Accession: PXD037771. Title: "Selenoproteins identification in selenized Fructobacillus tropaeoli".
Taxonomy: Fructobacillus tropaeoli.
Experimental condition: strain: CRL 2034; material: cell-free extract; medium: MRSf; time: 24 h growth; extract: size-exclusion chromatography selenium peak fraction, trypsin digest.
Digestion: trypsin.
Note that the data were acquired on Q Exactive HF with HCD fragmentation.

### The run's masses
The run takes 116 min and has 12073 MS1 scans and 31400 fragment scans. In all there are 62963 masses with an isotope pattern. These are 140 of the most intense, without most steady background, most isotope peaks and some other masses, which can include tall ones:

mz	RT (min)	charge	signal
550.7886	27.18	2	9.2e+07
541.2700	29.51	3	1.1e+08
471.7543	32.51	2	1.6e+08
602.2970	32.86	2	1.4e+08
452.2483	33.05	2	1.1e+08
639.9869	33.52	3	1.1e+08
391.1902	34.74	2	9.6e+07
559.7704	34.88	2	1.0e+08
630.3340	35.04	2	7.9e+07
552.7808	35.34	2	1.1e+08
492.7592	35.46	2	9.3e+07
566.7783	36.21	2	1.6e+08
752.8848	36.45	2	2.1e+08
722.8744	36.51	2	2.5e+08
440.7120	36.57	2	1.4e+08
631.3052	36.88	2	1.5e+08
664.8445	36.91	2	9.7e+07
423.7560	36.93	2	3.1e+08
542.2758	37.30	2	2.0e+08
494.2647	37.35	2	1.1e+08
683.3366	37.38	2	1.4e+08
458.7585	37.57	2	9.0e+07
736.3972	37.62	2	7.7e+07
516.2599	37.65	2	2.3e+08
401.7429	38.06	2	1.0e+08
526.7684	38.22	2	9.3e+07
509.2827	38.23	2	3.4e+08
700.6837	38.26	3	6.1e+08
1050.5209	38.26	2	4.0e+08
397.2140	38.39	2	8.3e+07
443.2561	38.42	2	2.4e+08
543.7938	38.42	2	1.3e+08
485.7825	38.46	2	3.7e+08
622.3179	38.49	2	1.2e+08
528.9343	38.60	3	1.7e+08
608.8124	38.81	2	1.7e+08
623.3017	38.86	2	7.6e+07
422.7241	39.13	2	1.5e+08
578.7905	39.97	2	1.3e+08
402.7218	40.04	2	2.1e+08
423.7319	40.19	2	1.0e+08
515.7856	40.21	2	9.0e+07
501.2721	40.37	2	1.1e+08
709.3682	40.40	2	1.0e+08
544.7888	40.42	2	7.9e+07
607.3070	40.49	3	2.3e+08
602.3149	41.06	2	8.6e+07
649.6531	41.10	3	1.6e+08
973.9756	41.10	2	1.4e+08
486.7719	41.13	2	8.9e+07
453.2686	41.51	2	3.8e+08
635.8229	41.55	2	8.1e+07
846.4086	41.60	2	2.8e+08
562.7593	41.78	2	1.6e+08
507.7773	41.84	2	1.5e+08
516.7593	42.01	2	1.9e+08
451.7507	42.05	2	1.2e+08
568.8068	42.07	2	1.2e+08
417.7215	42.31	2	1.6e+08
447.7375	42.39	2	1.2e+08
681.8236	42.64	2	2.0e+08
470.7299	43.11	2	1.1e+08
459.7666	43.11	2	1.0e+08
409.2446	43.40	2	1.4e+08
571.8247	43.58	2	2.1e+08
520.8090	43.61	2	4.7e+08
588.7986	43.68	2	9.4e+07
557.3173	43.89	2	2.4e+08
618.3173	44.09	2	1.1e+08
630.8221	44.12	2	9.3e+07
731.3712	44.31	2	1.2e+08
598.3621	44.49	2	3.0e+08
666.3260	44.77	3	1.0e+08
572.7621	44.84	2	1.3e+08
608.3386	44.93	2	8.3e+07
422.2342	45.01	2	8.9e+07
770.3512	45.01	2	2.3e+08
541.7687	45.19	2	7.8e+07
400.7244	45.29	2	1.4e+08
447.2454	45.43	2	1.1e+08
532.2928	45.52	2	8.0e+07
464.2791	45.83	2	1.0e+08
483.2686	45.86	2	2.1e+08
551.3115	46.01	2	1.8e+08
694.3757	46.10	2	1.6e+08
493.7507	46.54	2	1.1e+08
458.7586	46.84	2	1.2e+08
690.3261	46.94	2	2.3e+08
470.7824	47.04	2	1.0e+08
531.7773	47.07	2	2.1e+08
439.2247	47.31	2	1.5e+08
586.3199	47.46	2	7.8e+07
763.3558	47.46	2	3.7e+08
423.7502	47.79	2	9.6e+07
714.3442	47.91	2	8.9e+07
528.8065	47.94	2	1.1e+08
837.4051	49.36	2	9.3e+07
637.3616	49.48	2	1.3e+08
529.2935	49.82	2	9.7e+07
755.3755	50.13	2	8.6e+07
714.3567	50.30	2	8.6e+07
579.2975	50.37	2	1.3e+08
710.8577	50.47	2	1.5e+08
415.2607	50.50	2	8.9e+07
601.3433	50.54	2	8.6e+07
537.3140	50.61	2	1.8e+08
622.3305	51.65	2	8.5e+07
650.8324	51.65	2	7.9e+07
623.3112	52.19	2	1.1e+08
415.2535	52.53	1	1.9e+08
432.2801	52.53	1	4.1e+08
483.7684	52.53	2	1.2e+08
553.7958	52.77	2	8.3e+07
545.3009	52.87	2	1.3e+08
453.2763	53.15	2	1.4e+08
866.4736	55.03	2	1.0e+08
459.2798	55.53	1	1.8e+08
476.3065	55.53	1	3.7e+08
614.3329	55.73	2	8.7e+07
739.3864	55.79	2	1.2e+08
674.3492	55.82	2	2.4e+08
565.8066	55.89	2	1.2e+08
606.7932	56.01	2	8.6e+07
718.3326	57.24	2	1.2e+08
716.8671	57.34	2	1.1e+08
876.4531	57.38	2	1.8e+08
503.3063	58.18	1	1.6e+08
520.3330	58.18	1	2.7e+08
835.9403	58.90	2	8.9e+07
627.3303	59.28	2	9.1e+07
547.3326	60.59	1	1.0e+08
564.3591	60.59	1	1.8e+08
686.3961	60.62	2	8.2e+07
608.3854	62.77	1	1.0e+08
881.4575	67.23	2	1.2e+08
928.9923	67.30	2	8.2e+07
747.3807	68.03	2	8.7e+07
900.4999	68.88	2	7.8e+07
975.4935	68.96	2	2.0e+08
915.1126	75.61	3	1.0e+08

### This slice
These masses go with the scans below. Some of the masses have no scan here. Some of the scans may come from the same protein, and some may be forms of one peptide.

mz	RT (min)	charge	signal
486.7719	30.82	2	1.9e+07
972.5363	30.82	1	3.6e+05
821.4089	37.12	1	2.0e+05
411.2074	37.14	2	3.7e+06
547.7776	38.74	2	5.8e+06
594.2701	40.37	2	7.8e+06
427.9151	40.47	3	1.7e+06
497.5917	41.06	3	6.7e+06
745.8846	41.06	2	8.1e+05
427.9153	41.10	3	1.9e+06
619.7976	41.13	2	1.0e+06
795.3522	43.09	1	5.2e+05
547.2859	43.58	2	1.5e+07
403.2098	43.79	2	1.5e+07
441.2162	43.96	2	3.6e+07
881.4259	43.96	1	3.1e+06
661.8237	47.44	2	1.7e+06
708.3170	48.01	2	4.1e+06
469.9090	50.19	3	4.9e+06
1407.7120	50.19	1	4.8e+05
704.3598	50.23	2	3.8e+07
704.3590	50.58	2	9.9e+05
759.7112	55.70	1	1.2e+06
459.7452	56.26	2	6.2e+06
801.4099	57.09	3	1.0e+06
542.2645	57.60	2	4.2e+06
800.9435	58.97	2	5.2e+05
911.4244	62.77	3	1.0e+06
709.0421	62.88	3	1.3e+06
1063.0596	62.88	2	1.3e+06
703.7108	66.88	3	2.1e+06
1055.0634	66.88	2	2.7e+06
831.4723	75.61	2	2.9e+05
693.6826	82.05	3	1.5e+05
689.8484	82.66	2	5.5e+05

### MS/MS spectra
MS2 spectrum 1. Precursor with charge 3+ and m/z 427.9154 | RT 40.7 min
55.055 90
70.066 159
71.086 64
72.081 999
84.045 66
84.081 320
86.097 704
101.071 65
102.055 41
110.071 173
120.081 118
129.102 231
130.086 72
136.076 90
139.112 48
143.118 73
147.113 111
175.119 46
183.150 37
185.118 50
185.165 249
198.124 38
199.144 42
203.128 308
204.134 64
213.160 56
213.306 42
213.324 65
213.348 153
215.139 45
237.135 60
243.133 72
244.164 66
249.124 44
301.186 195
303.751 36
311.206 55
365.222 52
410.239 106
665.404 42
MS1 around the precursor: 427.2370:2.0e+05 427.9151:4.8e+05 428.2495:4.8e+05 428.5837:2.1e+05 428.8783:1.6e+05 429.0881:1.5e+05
Candidate: VLEFQHVKPGK [99%]
Annotated peaks:
147.113 → y1
204.134 → y2
301.186 → y3
665.404 → y6
213.160 → b2
129.102 → y1-18
130.086 → y1-17
185.165 → a2
215.139 → internal LE-28
237.135 → internal HV
243.133 → internal LE
70.066 → immonium P
72.081 → immonium V
84.045 → immonium E-18
84.081 → immonium K-17
86.097 → immonium L/I
101.071 → immonium Q
102.055 → immonium E
110.071 → immonium H
120.081 → immonium F

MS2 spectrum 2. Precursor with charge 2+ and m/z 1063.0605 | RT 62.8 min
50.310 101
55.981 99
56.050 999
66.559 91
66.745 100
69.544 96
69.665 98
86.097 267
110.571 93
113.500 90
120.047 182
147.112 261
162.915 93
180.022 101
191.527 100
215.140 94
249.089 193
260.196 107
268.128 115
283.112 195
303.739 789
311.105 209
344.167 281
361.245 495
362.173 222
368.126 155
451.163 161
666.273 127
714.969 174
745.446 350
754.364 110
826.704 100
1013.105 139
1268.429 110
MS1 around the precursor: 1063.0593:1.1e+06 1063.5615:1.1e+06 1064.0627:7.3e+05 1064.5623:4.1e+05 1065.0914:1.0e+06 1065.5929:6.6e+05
Candidate: ITM[Oxidation]YGSEVLGAELPSTVTLK [90%]
Annotated peaks:
147.112 → y1
260.196 → y2
361.245 → y3
745.446 → y7
215.140 → b2
362.173 → b3
344.167 → b3-18
368.126 → internal M[Oxidation]YG
86.097 → immonium L/I

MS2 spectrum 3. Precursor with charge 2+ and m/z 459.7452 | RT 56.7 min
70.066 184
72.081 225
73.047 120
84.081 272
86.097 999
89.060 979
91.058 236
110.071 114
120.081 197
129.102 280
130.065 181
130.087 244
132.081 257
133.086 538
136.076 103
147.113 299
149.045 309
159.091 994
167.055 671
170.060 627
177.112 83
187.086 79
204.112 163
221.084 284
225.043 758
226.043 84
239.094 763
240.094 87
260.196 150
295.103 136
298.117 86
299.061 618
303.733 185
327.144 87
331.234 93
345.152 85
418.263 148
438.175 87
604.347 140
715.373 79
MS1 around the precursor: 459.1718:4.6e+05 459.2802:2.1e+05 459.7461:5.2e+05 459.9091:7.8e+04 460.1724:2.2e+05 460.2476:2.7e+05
Candidate: WQWSALK [99%]
Annotated peaks:
147.113 → y1
260.196 → y2
331.234 → y3
418.263 → y4
604.347 → y5
129.102 → y1-18
130.087 → y1-17
715.373 → y6-17
298.117 → b2-17
327.144 → internal WSA-18
345.152 → internal WSA
84.081 → immonium K-17
86.097 → immonium L/I
159.091 → immonium W

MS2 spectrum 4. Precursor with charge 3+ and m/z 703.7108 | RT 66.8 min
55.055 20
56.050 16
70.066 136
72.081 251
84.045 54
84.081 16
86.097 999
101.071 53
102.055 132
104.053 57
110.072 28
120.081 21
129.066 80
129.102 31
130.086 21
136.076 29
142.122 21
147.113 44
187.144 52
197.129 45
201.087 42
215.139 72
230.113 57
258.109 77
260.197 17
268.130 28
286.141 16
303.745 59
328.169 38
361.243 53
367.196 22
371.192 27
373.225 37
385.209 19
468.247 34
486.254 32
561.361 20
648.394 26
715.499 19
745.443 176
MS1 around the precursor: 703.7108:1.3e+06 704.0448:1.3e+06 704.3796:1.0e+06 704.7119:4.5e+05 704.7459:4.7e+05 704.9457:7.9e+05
Relative to scan 2, this peptide measures about 16.00 Da lighter. The peaks in common include that scan's b2, y1, y2, y3 and y7.
Candidate: ITMYGSEVLGAELPSTVTLK [90%]
Annotated peaks:
147.113 → y1
260.197 → y2
361.243 → y3
561.361 → y5
648.394 → y6
745.443 → y7
373.225 → y7^2+
215.139 → b2
129.102 → y1-18
130.086 → y1-17
197.129 → b2-18
328.169 → b3-18
187.144 → a2
101.071 → internal GA-28
129.066 → internal GA
201.087 → internal AE
258.109 → internal GAE
268.130 → internal PST-18
286.141 → internal PST
371.192 → internal LGAE
385.209 → internal PSTV
486.254 → internal PSTVT
70.066 → immonium P
72.081 → immonium V
84.045 → immonium E-18
84.081 → immonium K-17
86.097 → immonium L/I
102.055 → immonium E
104.053 → immonium M
136.076 → immonium Y

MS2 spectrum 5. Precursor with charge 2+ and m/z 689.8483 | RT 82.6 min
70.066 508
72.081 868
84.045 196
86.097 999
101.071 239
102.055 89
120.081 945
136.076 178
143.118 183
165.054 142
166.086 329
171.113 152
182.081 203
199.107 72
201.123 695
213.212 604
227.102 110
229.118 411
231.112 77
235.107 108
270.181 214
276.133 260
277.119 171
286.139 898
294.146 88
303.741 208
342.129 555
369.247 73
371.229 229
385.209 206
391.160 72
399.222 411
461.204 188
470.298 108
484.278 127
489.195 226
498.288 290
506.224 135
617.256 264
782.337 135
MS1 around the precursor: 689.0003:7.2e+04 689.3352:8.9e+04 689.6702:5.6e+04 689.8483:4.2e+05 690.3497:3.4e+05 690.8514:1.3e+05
Candidate: DIGIVVPEDFQF [99%]
Annotated peaks:
166.086 → y1
294.146 → y2
782.337 → y6
229.118 → b2
286.139 → b3
399.222 → b4
498.288 → b5
276.133 → y2-18
277.119 → y2-17
201.123 → a2
371.229 → a4
470.298 → a5
143.118 → internal IG-28
171.113 → internal IG
199.107 → internal PE-28
227.102 → internal PE
270.181 → internal GIV
342.129 → internal PED
369.247 → internal GIVV
391.160 → internal DFQ
489.195 → internal PEDF
617.256 → internal PEDFQ
70.066 → immonium P
72.081 → immonium V
84.045 → immonium E-18
86.097 → immonium L/I
101.071 → immonium Q
102.055 → immonium E
120.081 → immonium F

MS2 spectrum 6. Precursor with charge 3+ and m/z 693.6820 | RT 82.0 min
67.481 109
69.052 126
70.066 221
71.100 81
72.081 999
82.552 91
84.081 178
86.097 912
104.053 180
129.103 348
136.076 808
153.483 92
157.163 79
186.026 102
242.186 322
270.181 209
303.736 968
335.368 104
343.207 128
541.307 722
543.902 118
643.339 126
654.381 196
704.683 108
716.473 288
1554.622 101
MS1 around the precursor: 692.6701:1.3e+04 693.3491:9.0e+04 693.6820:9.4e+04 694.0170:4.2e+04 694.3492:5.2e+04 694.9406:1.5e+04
Candidate: no peptide assigned

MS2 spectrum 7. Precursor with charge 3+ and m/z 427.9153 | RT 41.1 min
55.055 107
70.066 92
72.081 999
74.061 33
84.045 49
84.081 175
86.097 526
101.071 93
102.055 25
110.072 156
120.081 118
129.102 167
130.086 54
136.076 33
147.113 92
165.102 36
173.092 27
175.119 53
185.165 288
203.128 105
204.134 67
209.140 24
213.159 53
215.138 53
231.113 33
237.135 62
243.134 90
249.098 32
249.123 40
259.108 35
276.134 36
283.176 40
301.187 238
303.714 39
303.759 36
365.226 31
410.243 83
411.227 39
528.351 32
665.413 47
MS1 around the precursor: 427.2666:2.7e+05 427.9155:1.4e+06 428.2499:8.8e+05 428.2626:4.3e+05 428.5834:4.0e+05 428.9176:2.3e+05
Same precursor as scan 1 and at about the same time. The peaks in common include scan 1's b2, y1, y2, y3 and y6.
Candidate: VLEFQHVKPGK [99%]
Annotated peaks:
147.113 → y1
74.061 → y1^2+
204.134 → y2
301.187 → y3
528.351 → y5
665.413 → y6
213.159 → b2
129.102 → y1-18
130.086 → y1-17
283.176 → y3-18
185.165 → a2
209.140 → internal HV-28
215.138 → internal LE-28
237.135 → internal HV
243.134 → internal LE
276.134 → internal FQ
70.066 → immonium P
72.081 → immonium V
84.045 → immonium E-18
84.081 → immonium K-17
86.097 → immonium L/I
101.071 → immonium Q
102.055 → immonium E
110.072 → immonium H
120.081 → immonium F

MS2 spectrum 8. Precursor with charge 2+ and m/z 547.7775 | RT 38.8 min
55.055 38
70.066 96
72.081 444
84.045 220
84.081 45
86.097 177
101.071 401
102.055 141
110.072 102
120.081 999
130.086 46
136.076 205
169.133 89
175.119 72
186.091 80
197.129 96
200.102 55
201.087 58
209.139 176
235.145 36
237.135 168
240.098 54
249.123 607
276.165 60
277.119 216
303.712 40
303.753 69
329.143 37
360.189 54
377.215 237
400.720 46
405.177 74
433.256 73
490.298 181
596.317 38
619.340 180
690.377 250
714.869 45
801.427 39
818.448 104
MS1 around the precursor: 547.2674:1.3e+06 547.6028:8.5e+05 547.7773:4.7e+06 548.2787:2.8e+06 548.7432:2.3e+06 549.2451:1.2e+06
Candidate: FEQAEITTR [99%]
Annotated peaks:
175.119 → y1
276.165 → y2
377.215 → y3
490.298 → y4
619.340 → y5
690.377 → y6
277.119 → b2
405.177 → b3
360.189 → y3-17
400.720 → y7-18^2+
249.123 → a2
200.102 → internal QA
201.087 → internal AE
329.143 → internal EQA
84.045 → immonium E-18
86.097 → immonium L/I
101.071 → immonium Q
102.055 → immonium E
120.081 → immonium F

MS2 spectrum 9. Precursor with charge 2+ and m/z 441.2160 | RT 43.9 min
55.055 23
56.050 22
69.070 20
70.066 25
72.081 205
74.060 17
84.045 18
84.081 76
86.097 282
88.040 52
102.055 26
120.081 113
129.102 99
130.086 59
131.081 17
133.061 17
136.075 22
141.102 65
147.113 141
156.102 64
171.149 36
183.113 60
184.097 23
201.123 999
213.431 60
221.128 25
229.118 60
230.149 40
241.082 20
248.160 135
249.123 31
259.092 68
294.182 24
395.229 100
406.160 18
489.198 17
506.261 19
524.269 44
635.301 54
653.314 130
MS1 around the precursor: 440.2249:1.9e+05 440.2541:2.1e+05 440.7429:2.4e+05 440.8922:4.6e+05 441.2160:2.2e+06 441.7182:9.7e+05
Candidate: DIEEFTK [99%]
Annotated peaks:
147.113 → y1
248.160 → y2
395.229 → y3
524.269 → y4
653.314 → y5
229.118 → b2
129.102 → y1-18
130.086 → y1-17
230.149 → y2-18
506.261 → y4-18
635.301 → y5-18
88.040 → a1
201.123 → a2
221.128 → internal FT-28
241.082 → internal EE-18
249.123 → internal FT
259.092 → internal EE
406.160 → internal EEF
74.060 → immonium T
84.045 → immonium E-18
84.081 → immonium K-17
86.097 → immonium L/I
102.055 → immonium E
120.081 → immonium F

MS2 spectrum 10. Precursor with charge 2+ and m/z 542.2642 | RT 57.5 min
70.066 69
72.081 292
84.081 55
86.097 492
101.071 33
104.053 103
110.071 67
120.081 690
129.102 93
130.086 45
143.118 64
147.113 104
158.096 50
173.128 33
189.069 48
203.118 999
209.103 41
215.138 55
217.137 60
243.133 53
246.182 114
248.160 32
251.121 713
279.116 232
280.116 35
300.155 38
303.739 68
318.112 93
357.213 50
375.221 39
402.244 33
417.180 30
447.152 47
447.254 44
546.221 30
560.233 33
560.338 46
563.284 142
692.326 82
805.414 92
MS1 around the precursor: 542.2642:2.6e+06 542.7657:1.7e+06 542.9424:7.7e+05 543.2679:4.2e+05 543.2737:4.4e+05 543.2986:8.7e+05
Candidate: FMLEGMEVK [99%]
Annotated peaks:
147.113 → y1
246.182 → y2
375.221 → y3
563.284 → y5
692.326 → y6
805.414 → y7
279.116 → b2
129.102 → y1-18
130.086 → y1-17
357.213 → y3-18
251.121 → a2
189.069 → internal GM
215.138 → internal LE-28
243.133 → internal LE
300.155 → internal LEG
318.112 → internal EGM
417.180 → internal GMEV
447.152 → internal EGME
72.081 → immonium V
84.081 → immonium K-17
86.097 → immonium L/I
104.053 → immonium M
120.081 → immonium F

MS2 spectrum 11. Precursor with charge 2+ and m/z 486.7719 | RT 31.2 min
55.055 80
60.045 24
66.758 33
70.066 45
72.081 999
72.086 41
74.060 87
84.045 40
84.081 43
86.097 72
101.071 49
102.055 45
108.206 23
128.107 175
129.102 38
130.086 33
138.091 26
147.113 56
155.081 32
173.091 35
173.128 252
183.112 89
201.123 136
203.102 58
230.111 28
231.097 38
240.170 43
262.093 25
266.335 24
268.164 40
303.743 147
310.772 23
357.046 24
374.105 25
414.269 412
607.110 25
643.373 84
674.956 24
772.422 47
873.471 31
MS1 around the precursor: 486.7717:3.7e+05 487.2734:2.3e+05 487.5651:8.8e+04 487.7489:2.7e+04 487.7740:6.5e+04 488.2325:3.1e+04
Candidate: VTETQPGIK [99%]
Annotated peaks:
147.113 → y1
414.269 → y4
643.373 → y6
772.422 → y7
873.471 → y8
201.123 → b2
129.102 → y1-18
130.086 → y1-17
183.112 → b2-18
173.128 → a2
155.081 → internal PG
203.102 → internal TE-28
230.111 → internal TQ
231.097 → internal TE
268.164 → internal PGI
70.066 → immonium P
72.081 → immonium V
74.060 → immonium T
84.045 → immonium E-18
84.081 → immonium K-17
86.097 → immonium L/I
101.071 → immonium Q
102.055 → immonium E

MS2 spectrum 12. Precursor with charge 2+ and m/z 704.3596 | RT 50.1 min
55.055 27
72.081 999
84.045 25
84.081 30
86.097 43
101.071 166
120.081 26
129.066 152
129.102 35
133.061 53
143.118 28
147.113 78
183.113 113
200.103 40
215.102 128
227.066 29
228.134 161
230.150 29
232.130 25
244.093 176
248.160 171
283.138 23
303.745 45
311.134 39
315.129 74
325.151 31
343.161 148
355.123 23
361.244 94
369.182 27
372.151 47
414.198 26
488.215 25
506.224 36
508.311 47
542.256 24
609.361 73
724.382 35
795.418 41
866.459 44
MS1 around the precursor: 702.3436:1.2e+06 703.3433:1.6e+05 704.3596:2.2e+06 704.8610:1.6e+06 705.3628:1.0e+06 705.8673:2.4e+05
Candidate: GAVDQAAADTFITK [99%]
Annotated peaks:
147.113 → y1
248.160 → y2
361.244 → y3
508.311 → y4
609.361 → y5
724.382 → y6
795.418 → y7
866.459 → y8
129.066 → b2
228.134 → b3
343.161 → b4
542.256 → b6
129.102 → y1-18
230.150 → y2-18
325.151 → b4-18
101.071 → a2
200.103 → internal QA
215.102 → internal VD
244.093 → internal DQ
315.129 → internal DQA
414.198 → internal AVDQ
72.081 → immonium V
84.045 → immonium Q-17
84.081 → immonium K-17
86.097 → immonium L/I
120.081 → immonium F

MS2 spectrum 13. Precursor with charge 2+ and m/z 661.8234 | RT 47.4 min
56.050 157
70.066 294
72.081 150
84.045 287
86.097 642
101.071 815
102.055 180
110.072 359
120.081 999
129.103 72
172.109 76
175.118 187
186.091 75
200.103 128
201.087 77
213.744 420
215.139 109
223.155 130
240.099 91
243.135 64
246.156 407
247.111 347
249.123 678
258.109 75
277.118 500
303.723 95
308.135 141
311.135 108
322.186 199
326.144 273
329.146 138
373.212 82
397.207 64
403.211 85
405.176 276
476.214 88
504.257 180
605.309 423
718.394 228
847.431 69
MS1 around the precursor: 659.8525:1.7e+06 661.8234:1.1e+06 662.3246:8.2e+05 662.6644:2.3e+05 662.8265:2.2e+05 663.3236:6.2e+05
Against scan 8, the neutral mass is about 228.09 Da heavier. Recurring here: that scan's b2 and b3. Shifted by that mass: scan 8's y1 to 403.211 (y3 here), y2 to 504.257 (y4 here), y3 to 605.309 (y5 here), y4 to 718.394 (y6 here), y5 to 847.431 (y7 here).
Candidate: FEQAEITTRPM [99%]
Annotated peaks:
247.111 → y2
403.211 → y3
504.257 → y4
605.309 → y5
718.394 → y6
847.431 → y7
277.118 → b2
405.176 → b3
476.214 → b4
249.123 → a2
172.109 → internal QA-28
200.103 → internal QA
201.087 → internal AE
215.139 → internal IT
240.099 → internal EQ-18
243.135 → internal EI
258.109 → internal EQ
311.135 → internal EQA-18
329.146 → internal EQA
70.066 → immonium P
84.045 → immonium E-18
86.097 → immonium L/I
101.071 → immonium Q
102.055 → immonium E
120.081 → immonium F

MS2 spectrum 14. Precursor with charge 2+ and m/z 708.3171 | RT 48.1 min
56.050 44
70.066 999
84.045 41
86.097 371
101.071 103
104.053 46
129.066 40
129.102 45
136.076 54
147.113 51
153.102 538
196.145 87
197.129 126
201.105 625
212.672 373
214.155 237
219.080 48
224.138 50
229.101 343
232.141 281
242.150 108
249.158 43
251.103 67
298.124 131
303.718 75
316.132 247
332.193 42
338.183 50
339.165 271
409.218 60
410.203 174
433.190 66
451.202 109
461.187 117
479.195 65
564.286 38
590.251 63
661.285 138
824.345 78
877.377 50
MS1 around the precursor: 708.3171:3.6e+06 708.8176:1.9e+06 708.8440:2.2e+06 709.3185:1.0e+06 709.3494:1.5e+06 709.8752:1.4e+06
Candidate: PMSYLYAENDGR [99%]
Annotated peaks:
232.141 → y2
590.251 → y5
661.285 → y6
824.345 → y7
229.101 → b2
316.132 → b3
479.195 → b4
298.124 → b3-18
461.187 → b4-18
201.105 → a2
451.202 → a4
219.080 → internal MS
251.103 → internal SY
70.066 → immonium P
84.045 → immonium E-18
86.097 → immonium L/I
104.053 → immonium M
136.076 → immonium Y

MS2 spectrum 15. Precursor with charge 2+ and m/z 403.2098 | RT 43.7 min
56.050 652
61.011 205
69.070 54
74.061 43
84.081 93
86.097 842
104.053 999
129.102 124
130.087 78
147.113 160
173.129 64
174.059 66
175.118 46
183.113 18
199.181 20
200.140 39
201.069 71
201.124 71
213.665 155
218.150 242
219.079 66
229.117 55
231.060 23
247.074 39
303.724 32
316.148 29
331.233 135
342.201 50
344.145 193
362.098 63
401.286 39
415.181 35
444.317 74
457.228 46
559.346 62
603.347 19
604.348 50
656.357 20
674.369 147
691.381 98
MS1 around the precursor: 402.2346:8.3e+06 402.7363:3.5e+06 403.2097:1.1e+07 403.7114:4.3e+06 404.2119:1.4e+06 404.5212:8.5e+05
Candidate: MDDILAK [99%]
Annotated peaks:
147.113 → y1
218.150 → y2
331.233 → y3
444.317 → y4
559.346 → y5
674.369 → y6
247.074 → b2
362.098 → b3
129.102 → y1-18
130.087 → y1-17
200.140 → y2-18
201.124 → y2-17
656.357 → y6-18
219.079 → a2
229.117 → internal DI
231.060 → internal DD
342.201 → internal DIL
344.145 → internal DDI
457.228 → internal DDIL
84.081 → immonium K-17
86.097 → immonium L/I
104.053 → immonium M

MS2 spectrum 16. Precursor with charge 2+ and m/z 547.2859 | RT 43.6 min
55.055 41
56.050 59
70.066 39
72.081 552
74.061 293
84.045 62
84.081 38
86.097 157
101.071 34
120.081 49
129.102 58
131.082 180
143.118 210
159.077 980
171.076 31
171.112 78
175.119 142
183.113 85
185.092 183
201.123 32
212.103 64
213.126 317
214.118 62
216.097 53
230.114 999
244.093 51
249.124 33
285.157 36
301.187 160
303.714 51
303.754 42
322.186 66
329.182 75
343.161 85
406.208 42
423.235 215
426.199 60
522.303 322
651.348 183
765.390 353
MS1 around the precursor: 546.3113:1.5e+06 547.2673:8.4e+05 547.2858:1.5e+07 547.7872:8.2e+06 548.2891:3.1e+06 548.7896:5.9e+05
Candidate: TGAVNEVTFR [99%]
Annotated peaks:
175.119 → y1
322.186 → y2
423.235 → y3
522.303 → y4
651.348 → y5
765.390 → y6
159.077 → b2
230.114 → b3
329.182 → b4
406.208 → y3-17
212.103 → b3-18
426.199 → b5-17
74.061 → a1
131.082 → a2
301.187 → a4
143.118 → internal AV-28
171.112 → internal AV
183.113 → internal VT-18
201.123 → internal VT
214.118 → internal VN
216.097 → internal NE-28
244.093 → internal NE
249.124 → internal TF
285.157 → internal AVN
343.161 → internal VNE
72.081 → immonium V
84.045 → immonium E-18
120.081 → immonium F

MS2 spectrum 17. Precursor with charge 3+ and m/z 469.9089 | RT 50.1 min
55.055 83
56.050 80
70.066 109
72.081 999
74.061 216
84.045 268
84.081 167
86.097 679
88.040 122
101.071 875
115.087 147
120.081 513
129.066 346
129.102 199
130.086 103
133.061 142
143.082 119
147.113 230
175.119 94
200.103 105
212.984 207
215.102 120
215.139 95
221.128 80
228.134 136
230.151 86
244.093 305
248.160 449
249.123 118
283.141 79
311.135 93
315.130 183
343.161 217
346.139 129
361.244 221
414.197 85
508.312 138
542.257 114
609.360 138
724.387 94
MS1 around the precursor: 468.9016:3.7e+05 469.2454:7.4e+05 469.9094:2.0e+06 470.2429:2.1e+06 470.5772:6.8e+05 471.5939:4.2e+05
The same neutral mass as scan 12, in a different charge state and at about the same time. Shared peaks include scan 12's b4, b6, y1, y2, y3, y4, y5 and y6.
Candidate: GAVDQAAADTFITK [99%]
Annotated peaks:
147.113 → y1
74.061 → y1^2+
248.160 → y2
361.244 → y3
508.312 → y4
609.360 → y5
724.387 → y6
129.066 → b2
228.134 → b3
343.161 → b4
542.257 → b6
129.102 → y1-18
130.086 → y1-17
230.151 → y2-18
101.071 → a2
115.087 → internal AA-28
143.082 → internal AA
200.103 → internal QA
215.102 → internal VD
215.139 → internal IT
221.128 → internal TF-28
244.093 → internal DQ
249.123 → internal TF
315.130 → internal DQA
414.197 → internal AVDQ
72.081 → immonium V
84.045 → immonium Q-17
84.081 → immonium K-17
86.097 → immonium L/I
88.040 → immonium D
120.081 → immonium F

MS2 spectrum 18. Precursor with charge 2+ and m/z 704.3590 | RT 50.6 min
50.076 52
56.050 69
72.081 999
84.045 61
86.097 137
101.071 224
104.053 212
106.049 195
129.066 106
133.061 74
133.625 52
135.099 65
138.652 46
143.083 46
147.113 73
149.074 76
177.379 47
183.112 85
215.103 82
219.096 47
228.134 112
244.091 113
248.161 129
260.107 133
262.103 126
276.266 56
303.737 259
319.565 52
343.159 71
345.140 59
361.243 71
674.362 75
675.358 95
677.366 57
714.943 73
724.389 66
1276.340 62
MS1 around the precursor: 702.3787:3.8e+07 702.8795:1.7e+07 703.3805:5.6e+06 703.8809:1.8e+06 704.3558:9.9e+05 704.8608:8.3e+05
Same precursor as scan 12 and at about the same time. The peaks in common include that scan's b2, b3, b4, y1, y2, y3 and y6.
Candidate: GAVDQAAADTFITK [99%]
Annotated peaks:
147.113 → y1
248.161 → y2
361.243 → y3
724.389 → y6
129.066 → b2
228.134 → b3
343.159 → b4
101.071 → a2
215.103 → internal VD
244.091 → internal DQ
72.081 → immonium V
84.045 → immonium Q-17
86.097 → immonium L/I

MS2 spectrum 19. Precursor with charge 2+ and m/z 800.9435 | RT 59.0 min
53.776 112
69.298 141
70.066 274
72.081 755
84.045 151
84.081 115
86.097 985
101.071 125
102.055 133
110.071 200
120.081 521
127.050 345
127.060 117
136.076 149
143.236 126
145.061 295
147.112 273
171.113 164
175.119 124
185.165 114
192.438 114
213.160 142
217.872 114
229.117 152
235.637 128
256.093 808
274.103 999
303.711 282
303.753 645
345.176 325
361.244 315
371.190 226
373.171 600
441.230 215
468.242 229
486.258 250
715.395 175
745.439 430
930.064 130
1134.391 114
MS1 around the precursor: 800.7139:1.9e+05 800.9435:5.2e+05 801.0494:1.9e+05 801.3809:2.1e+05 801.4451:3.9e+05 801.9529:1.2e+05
Compared with scan 4, this peptide measures about 508.24 Da lighter. The peaks in common include that scan's y1, y3 and y7.
Candidate: GSEVLGAELPSTVTLK [90%]
Annotated peaks:
147.112 → y1
361.244 → y3
745.439 → y7
145.061 → b2
274.103 → b3
373.171 → b4
486.258 → b5
127.050 → b2-18
256.093 → b3-18
468.242 → b5-18
345.176 → a4
171.113 → internal LG
185.165 → internal VL-28
213.160 → internal VL
229.117 → internal EV
371.190 → internal LGAE
70.066 → immonium P
72.081 → immonium V
84.045 → immonium E-18
84.081 → immonium K-17
86.097 → immonium L/I
102.055 → immonium E

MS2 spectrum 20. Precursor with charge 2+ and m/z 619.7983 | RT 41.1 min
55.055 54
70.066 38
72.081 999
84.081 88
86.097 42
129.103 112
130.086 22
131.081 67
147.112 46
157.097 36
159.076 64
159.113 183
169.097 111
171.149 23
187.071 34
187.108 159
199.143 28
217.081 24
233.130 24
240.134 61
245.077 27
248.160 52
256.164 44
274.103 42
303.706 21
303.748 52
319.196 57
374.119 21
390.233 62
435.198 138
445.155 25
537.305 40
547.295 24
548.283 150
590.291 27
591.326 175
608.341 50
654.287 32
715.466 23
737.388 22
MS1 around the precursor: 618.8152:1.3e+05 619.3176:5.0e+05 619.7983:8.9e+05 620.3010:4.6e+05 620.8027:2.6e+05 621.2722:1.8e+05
Candidate: VSADEEAFAATK [99%]
Annotated peaks:
147.112 → y1
248.160 → y2
319.196 → y3
390.233 → y4
537.305 → y5
608.341 → y6
737.388 → y7
187.108 → b2
129.103 → y1-18
130.086 → y1-17
169.097 → b2-18
240.134 → b3-18
159.113 → a2
131.081 → internal SA-28
159.076 → internal SA
187.071 → internal AD
217.081 → internal DE-28
245.077 → internal DE
274.103 → internal SAD
374.119 → internal DEE
445.155 → internal ADEE
72.081 → immonium V
84.081 → immonium K-17

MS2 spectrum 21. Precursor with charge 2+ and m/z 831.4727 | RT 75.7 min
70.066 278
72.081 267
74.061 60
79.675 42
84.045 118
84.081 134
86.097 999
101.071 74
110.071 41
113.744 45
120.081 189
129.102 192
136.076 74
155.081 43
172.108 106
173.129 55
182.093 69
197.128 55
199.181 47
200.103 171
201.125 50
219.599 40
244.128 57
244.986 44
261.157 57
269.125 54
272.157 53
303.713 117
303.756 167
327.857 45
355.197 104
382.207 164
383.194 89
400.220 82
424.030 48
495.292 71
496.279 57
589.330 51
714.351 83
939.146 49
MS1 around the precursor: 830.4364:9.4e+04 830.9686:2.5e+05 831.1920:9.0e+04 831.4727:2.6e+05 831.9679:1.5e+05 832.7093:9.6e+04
Candidate: QASLIIDAIFGTGLNK with an M+1 precursor [85%]; else something else [15%]
Annotated peaks:
261.157 → y2
589.330 → y6
200.103 → b2
400.220 → b4
129.102 → y1-18
244.128 → y2-17
182.093 → b2-18
269.125 → b3-18
382.207 → b4-18
383.194 → b4-17
495.292 → b5-18
496.279 → b5-17
101.071 → a1
172.108 → a2
173.129 → internal SL-28
201.125 → internal SL
74.061 → immonium T
84.045 → immonium Q-17
84.081 → immonium K-17
86.097 → immonium L/I
120.081 → immonium F

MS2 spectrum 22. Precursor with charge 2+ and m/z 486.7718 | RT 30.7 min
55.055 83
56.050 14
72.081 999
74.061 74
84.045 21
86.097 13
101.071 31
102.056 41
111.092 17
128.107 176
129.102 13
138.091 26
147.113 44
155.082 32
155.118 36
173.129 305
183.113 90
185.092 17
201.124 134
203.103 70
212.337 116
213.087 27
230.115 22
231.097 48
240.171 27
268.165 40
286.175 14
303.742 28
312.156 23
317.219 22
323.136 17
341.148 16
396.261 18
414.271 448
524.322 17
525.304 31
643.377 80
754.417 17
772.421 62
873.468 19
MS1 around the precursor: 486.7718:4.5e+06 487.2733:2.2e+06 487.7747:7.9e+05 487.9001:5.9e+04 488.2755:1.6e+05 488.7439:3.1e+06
Same precursor as scan 11 and at about the same time. Recurring here: scan 11's b2, y1, y4, y6, y7 and y8.
Candidate: VTETQPGIK [99%]
Annotated peaks:
147.113 → y1
317.219 → y3
414.271 → y4
643.377 → y6
772.421 → y7
873.468 → y8
201.124 → b2
129.102 → y1-18
396.261 → y4-18
525.304 → y5-17
754.417 → y7-18
183.113 → b2-18
312.156 → b3-18
173.129 → a2
155.082 → internal PG
203.103 → internal TE-28
213.087 → internal TE-18
230.115 → internal TQ
231.097 → internal TE
268.165 → internal PGI
72.081 → immonium V
74.061 → immonium T
84.045 → immonium E-18
86.097 → immonium L/I
101.071 → immonium Q
102.056 → immonium E

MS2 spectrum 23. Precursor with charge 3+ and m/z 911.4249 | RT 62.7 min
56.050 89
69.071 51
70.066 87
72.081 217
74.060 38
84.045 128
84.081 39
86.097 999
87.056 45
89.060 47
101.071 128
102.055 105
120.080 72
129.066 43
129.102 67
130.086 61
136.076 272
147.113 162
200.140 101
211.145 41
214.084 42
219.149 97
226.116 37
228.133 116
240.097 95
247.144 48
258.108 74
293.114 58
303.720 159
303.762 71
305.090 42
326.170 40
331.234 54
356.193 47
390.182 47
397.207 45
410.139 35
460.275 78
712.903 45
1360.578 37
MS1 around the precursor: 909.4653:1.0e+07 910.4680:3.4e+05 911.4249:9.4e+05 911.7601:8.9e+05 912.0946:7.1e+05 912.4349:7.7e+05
Candidate: VFM[Oxidation]DTETYEQINISDDNLQEALK [60%]; else something else [40%]
Annotated peaks:
147.113 → y1
74.060 → y1^2+
331.234 → y3
460.275 → y4
247.144 → b2
129.102 → y1-18
130.086 → y1-17
219.149 → a2
200.140 → internal IN-28
228.133 → internal IN
240.097 → internal EQ-18
258.108 → internal EQ
293.114 → internal YE
356.193 → internal QIN
410.139 → internal FM[Oxidation]D
72.081 → immonium V
84.045 → immonium E-18
84.081 → immonium K-17
86.097 → immonium L/I
87.056 → immonium N
101.071 → immonium Q
102.055 → immonium E
120.080 → immonium F
136.076 → immonium Y

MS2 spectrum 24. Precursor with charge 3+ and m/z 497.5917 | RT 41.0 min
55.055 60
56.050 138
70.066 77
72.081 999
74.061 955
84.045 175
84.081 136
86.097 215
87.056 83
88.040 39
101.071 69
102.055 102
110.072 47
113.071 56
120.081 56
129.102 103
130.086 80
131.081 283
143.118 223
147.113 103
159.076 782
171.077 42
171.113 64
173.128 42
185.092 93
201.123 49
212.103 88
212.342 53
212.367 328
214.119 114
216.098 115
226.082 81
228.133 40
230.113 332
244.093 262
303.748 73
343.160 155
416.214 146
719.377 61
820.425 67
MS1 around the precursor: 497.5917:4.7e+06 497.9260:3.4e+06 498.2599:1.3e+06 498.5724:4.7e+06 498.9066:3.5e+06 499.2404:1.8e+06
Against scan 16, this peptide measures about 397.20 Da heavier. Shared peaks include scan 16's b2 and b3. Shifted by that mass: that scan's y2 to 719.377 (y6 here), y3 to 820.425 (y7 here).
Candidate: TGAVNEVTFRPGDK [90%]
Annotated peaks:
147.113 → y1
74.061 → y1^2+
416.214 → y4
719.377 → y6
820.425 → y7
159.076 → b2
230.113 → b3
129.102 → y1-18
130.086 → y1-17
212.103 → b3-18
131.081 → a2
143.118 → internal AV-28
171.113 → internal AV
173.128 → internal VT-28
201.123 → internal VT
214.119 → internal VN
216.098 → internal NE-28
226.082 → internal NE-18
228.133 → internal GAV
244.093 → internal NE
343.160 → internal VNE
70.066 → immonium P
72.081 → immonium V
84.045 → immonium E-18
84.081 → immonium K-17
87.056 → immonium N
88.040 → immonium D
102.055 → immonium E
120.081 → immonium F

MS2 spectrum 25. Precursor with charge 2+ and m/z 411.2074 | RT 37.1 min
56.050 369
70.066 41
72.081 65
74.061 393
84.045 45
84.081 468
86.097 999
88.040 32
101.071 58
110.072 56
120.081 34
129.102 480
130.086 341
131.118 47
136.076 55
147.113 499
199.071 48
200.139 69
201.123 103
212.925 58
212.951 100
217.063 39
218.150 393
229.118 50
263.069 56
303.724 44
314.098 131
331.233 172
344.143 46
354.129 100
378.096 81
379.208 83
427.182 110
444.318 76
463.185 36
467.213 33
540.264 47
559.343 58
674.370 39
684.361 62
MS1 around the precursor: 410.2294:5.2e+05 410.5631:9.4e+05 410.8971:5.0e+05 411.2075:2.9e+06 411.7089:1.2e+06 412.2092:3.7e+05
Against scan 15, the neutral mass is about 16.00 Da heavier. The peaks in common include that scan's y1, y2, y3, y4, y5 and y6. Shifted by that mass: that scan's b2 to 263.069, b3 to 378.096.
Candidate: M[Oxidation]DDILAK [99%]
Annotated peaks:
147.113 → y1
218.150 → y2
331.233 → y3
444.318 → y4
559.343 → y5
674.370 → y6
263.069 → b2
378.096 → b3
129.102 → y1-18
130.086 → y1-17
200.139 → y2-18
201.123 → y2-17
199.071 → b2-64
314.098 → b3-64
427.182 → b4-64
540.264 → b5-64
379.208 → prec-64^2+
229.118 → internal DI
344.143 → internal DDI
84.081 → immonium K-17
86.097 → immonium L/I
88.040 → immonium D

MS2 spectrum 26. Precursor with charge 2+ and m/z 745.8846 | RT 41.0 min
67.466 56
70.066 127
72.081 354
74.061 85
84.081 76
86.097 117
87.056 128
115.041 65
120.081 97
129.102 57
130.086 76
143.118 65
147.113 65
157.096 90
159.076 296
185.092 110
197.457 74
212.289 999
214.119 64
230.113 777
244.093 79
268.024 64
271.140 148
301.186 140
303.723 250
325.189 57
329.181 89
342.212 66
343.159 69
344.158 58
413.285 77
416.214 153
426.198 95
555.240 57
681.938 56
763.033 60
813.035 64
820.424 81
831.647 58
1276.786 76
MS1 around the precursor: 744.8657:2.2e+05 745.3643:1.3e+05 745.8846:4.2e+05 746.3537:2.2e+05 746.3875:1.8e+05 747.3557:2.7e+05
Same neutral mass as scan 24, at another charge and at about the same time. The peaks in common include scan 24's b2, b3, y1, y4 and y7.
Candidate: TGAVNEVTFRPGDK [90%]
Annotated peaks:
147.113 → y1
416.214 → y4
820.424 → y7
159.076 → b2
230.113 → b3
329.181 → b4
129.102 → y1-18
130.086 → y1-17
426.198 → b5-17
555.240 → b6-17
74.061 → a1
301.186 → a4
214.119 → internal VN
244.093 → internal NE
343.159 → internal VNE
70.066 → immonium P
72.081 → immonium V
84.081 → immonium K-17
87.056 → immonium N
120.081 → immonium F

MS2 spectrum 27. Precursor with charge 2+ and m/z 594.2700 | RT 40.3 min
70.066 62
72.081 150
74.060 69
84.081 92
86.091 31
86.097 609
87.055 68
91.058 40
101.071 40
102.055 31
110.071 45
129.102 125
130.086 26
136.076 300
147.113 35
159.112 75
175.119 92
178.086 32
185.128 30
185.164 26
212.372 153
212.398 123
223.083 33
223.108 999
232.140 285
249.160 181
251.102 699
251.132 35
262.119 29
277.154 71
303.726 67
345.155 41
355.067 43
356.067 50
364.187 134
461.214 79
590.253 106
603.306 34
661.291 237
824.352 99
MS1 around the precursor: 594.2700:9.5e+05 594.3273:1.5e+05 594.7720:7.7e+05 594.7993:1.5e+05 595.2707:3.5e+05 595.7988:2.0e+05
Against scan 14, this peptide measures about 228.09 Da lighter. Recurring here: that scan's y2, y5, y6 and y7. Moved by the same mass: scan 14's b4 to 251.102 (b2 here).
Candidate: SYLYAENDGR [99%]
Annotated peaks:
175.119 → y1
232.140 → y2
461.214 → y4
590.253 → y5
661.291 → y6
824.352 → y7
251.102 → b2
364.187 → b3
223.108 → a2
249.160 → internal YL-28
277.154 → internal YL
86.097 → immonium L/I
87.055 → immonium N
102.055 → immonium E
136.076 → immonium Y

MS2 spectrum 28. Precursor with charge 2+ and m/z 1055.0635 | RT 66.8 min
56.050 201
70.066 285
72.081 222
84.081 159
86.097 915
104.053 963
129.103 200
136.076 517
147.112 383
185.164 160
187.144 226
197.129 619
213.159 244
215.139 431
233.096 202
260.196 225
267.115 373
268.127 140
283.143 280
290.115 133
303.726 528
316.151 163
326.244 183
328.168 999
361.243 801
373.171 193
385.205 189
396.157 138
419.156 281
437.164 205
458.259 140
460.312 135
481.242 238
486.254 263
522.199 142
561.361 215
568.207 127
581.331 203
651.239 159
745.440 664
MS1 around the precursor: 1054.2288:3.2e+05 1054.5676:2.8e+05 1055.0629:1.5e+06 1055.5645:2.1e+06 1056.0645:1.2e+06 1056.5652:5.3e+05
Same neutral mass as scan 4, in a different charge state and at about the same time. Shared peaks include scan 4's b2, y1, y2, y3, y5 and y7.
Candidate: ITMYGSEVLGAELPSTVTLK [90%]
Annotated peaks:
147.112 → y1
260.196 → y2
361.243 → y3
460.312 → y4
561.361 → y5
745.440 → y7
215.139 → b2
129.103 → y1-18
197.129 → b2-18
328.168 → b3-18
187.144 → a2
185.164 → internal VL-28
213.159 → internal VL
233.096 → internal TM
316.151 → internal SEV
373.171 → internal GSEV
385.205 → internal PSTV
396.157 → internal TMY
437.164 → internal YGSE
486.254 → internal PSTVT
70.066 → immonium P
72.081 → immonium V
84.081 → immonium K-17
86.097 → immonium L/I
104.053 → immonium M
136.076 → immonium Y

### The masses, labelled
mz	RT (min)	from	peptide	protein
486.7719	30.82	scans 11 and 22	VTETQPGIK	efp
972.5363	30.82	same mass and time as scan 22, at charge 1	VTETQPGIK	efp
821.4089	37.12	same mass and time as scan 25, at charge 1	M[Oxidation]DDILAK	Phosphoketolase (A0A3F3H105)
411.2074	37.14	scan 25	M[Oxidation]DDILAK	Phosphoketolase (A0A3F3H105)
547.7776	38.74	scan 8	FEQAEITTR	efp
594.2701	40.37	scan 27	SYLYAENDGR	efp
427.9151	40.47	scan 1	VLEFQHVKPGK	efp
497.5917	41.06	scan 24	TGAVNEVTFRPGDK	efp
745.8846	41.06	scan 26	TGAVNEVTFRPGDK	efp
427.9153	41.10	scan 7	VLEFQHVKPGK	efp
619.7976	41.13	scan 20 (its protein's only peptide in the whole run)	VSADEEAFAATK	Fatty acid repression mutant protein (Predicted oxidoreductase) (FMR2) (A0A3F3H4A5) (rests on one peptide)
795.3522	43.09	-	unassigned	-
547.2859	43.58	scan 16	TGAVNEVTFR	efp
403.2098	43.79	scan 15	MDDILAK	Phosphoketolase (A0A3F3H105)
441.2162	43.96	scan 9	DIEEFTK	Phosphoketolase (A0A3F3H105)
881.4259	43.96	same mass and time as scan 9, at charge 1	DIEEFTK	Phosphoketolase (A0A3F3H105)
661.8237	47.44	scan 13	FEQAEITTRPM	efp
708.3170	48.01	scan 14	PMSYLYAENDGR	efp
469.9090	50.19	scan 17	GAVDQAAADTFITK	Phosphoketolase (A0A3F3H105)
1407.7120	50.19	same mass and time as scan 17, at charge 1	GAVDQAAADTFITK	Phosphoketolase (A0A3F3H105)
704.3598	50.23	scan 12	GAVDQAAADTFITK	Phosphoketolase (A0A3F3H105)
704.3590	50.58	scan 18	GAVDQAAADTFITK	Phosphoketolase (A0A3F3H105)
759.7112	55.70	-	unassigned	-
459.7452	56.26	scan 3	WQWSALK	Phosphoketolase (A0A3F3H105)
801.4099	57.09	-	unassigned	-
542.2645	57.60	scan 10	FMLEGMEVK	efp
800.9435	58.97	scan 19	GSEVLGAELPSTVTLK	efp
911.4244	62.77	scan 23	VFM[Oxidation]DTETYEQINISDDNLQEALK (uncertain)	efp, if the peptide is right
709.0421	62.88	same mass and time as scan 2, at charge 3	ITM[Oxidation]YGSEVLGAELPSTVTLK	efp
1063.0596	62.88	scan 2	ITM[Oxidation]YGSEVLGAELPSTVTLK	efp
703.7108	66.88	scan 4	ITMYGSEVLGAELPSTVTLK	efp
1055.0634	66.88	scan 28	ITMYGSEVLGAELPSTVTLK	efp
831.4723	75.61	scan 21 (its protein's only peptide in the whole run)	QASLIIDAIFGTGLNK with an M+1 precursor	nnrE (rests on one peptide)
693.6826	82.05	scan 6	unassigned	-
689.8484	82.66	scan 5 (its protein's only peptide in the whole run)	DIGIVVPEDFQF	nnrE (rests on one peptide)

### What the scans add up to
- Scans 1, 2, 4, 7, 8, 10, 11, 13, 14, 16, 19, 22, 24, 26, 27 and 28: 11 peptides of Elongation factor P (efp, A0A3F3H0B9). These scans cover residues 23-33, 47-81 and 105-142 of its 186 residues. Scan 23 may belong here too.
- Scans 3, 9, 12, 15, 17, 18 and 25: 4 peptides of Phosphoketolase (FTRO_0080320, A0A3F3H105). These scans cover residues 773-793 and 804-817 of its 817 residues.
- Scans 5 and 21: 2 peptides of NAD(P)H-hydrate epimerase (nnrE, A0A3F3HGE1). These scans cover residues 114-129 and 201-212 of its 217 residues.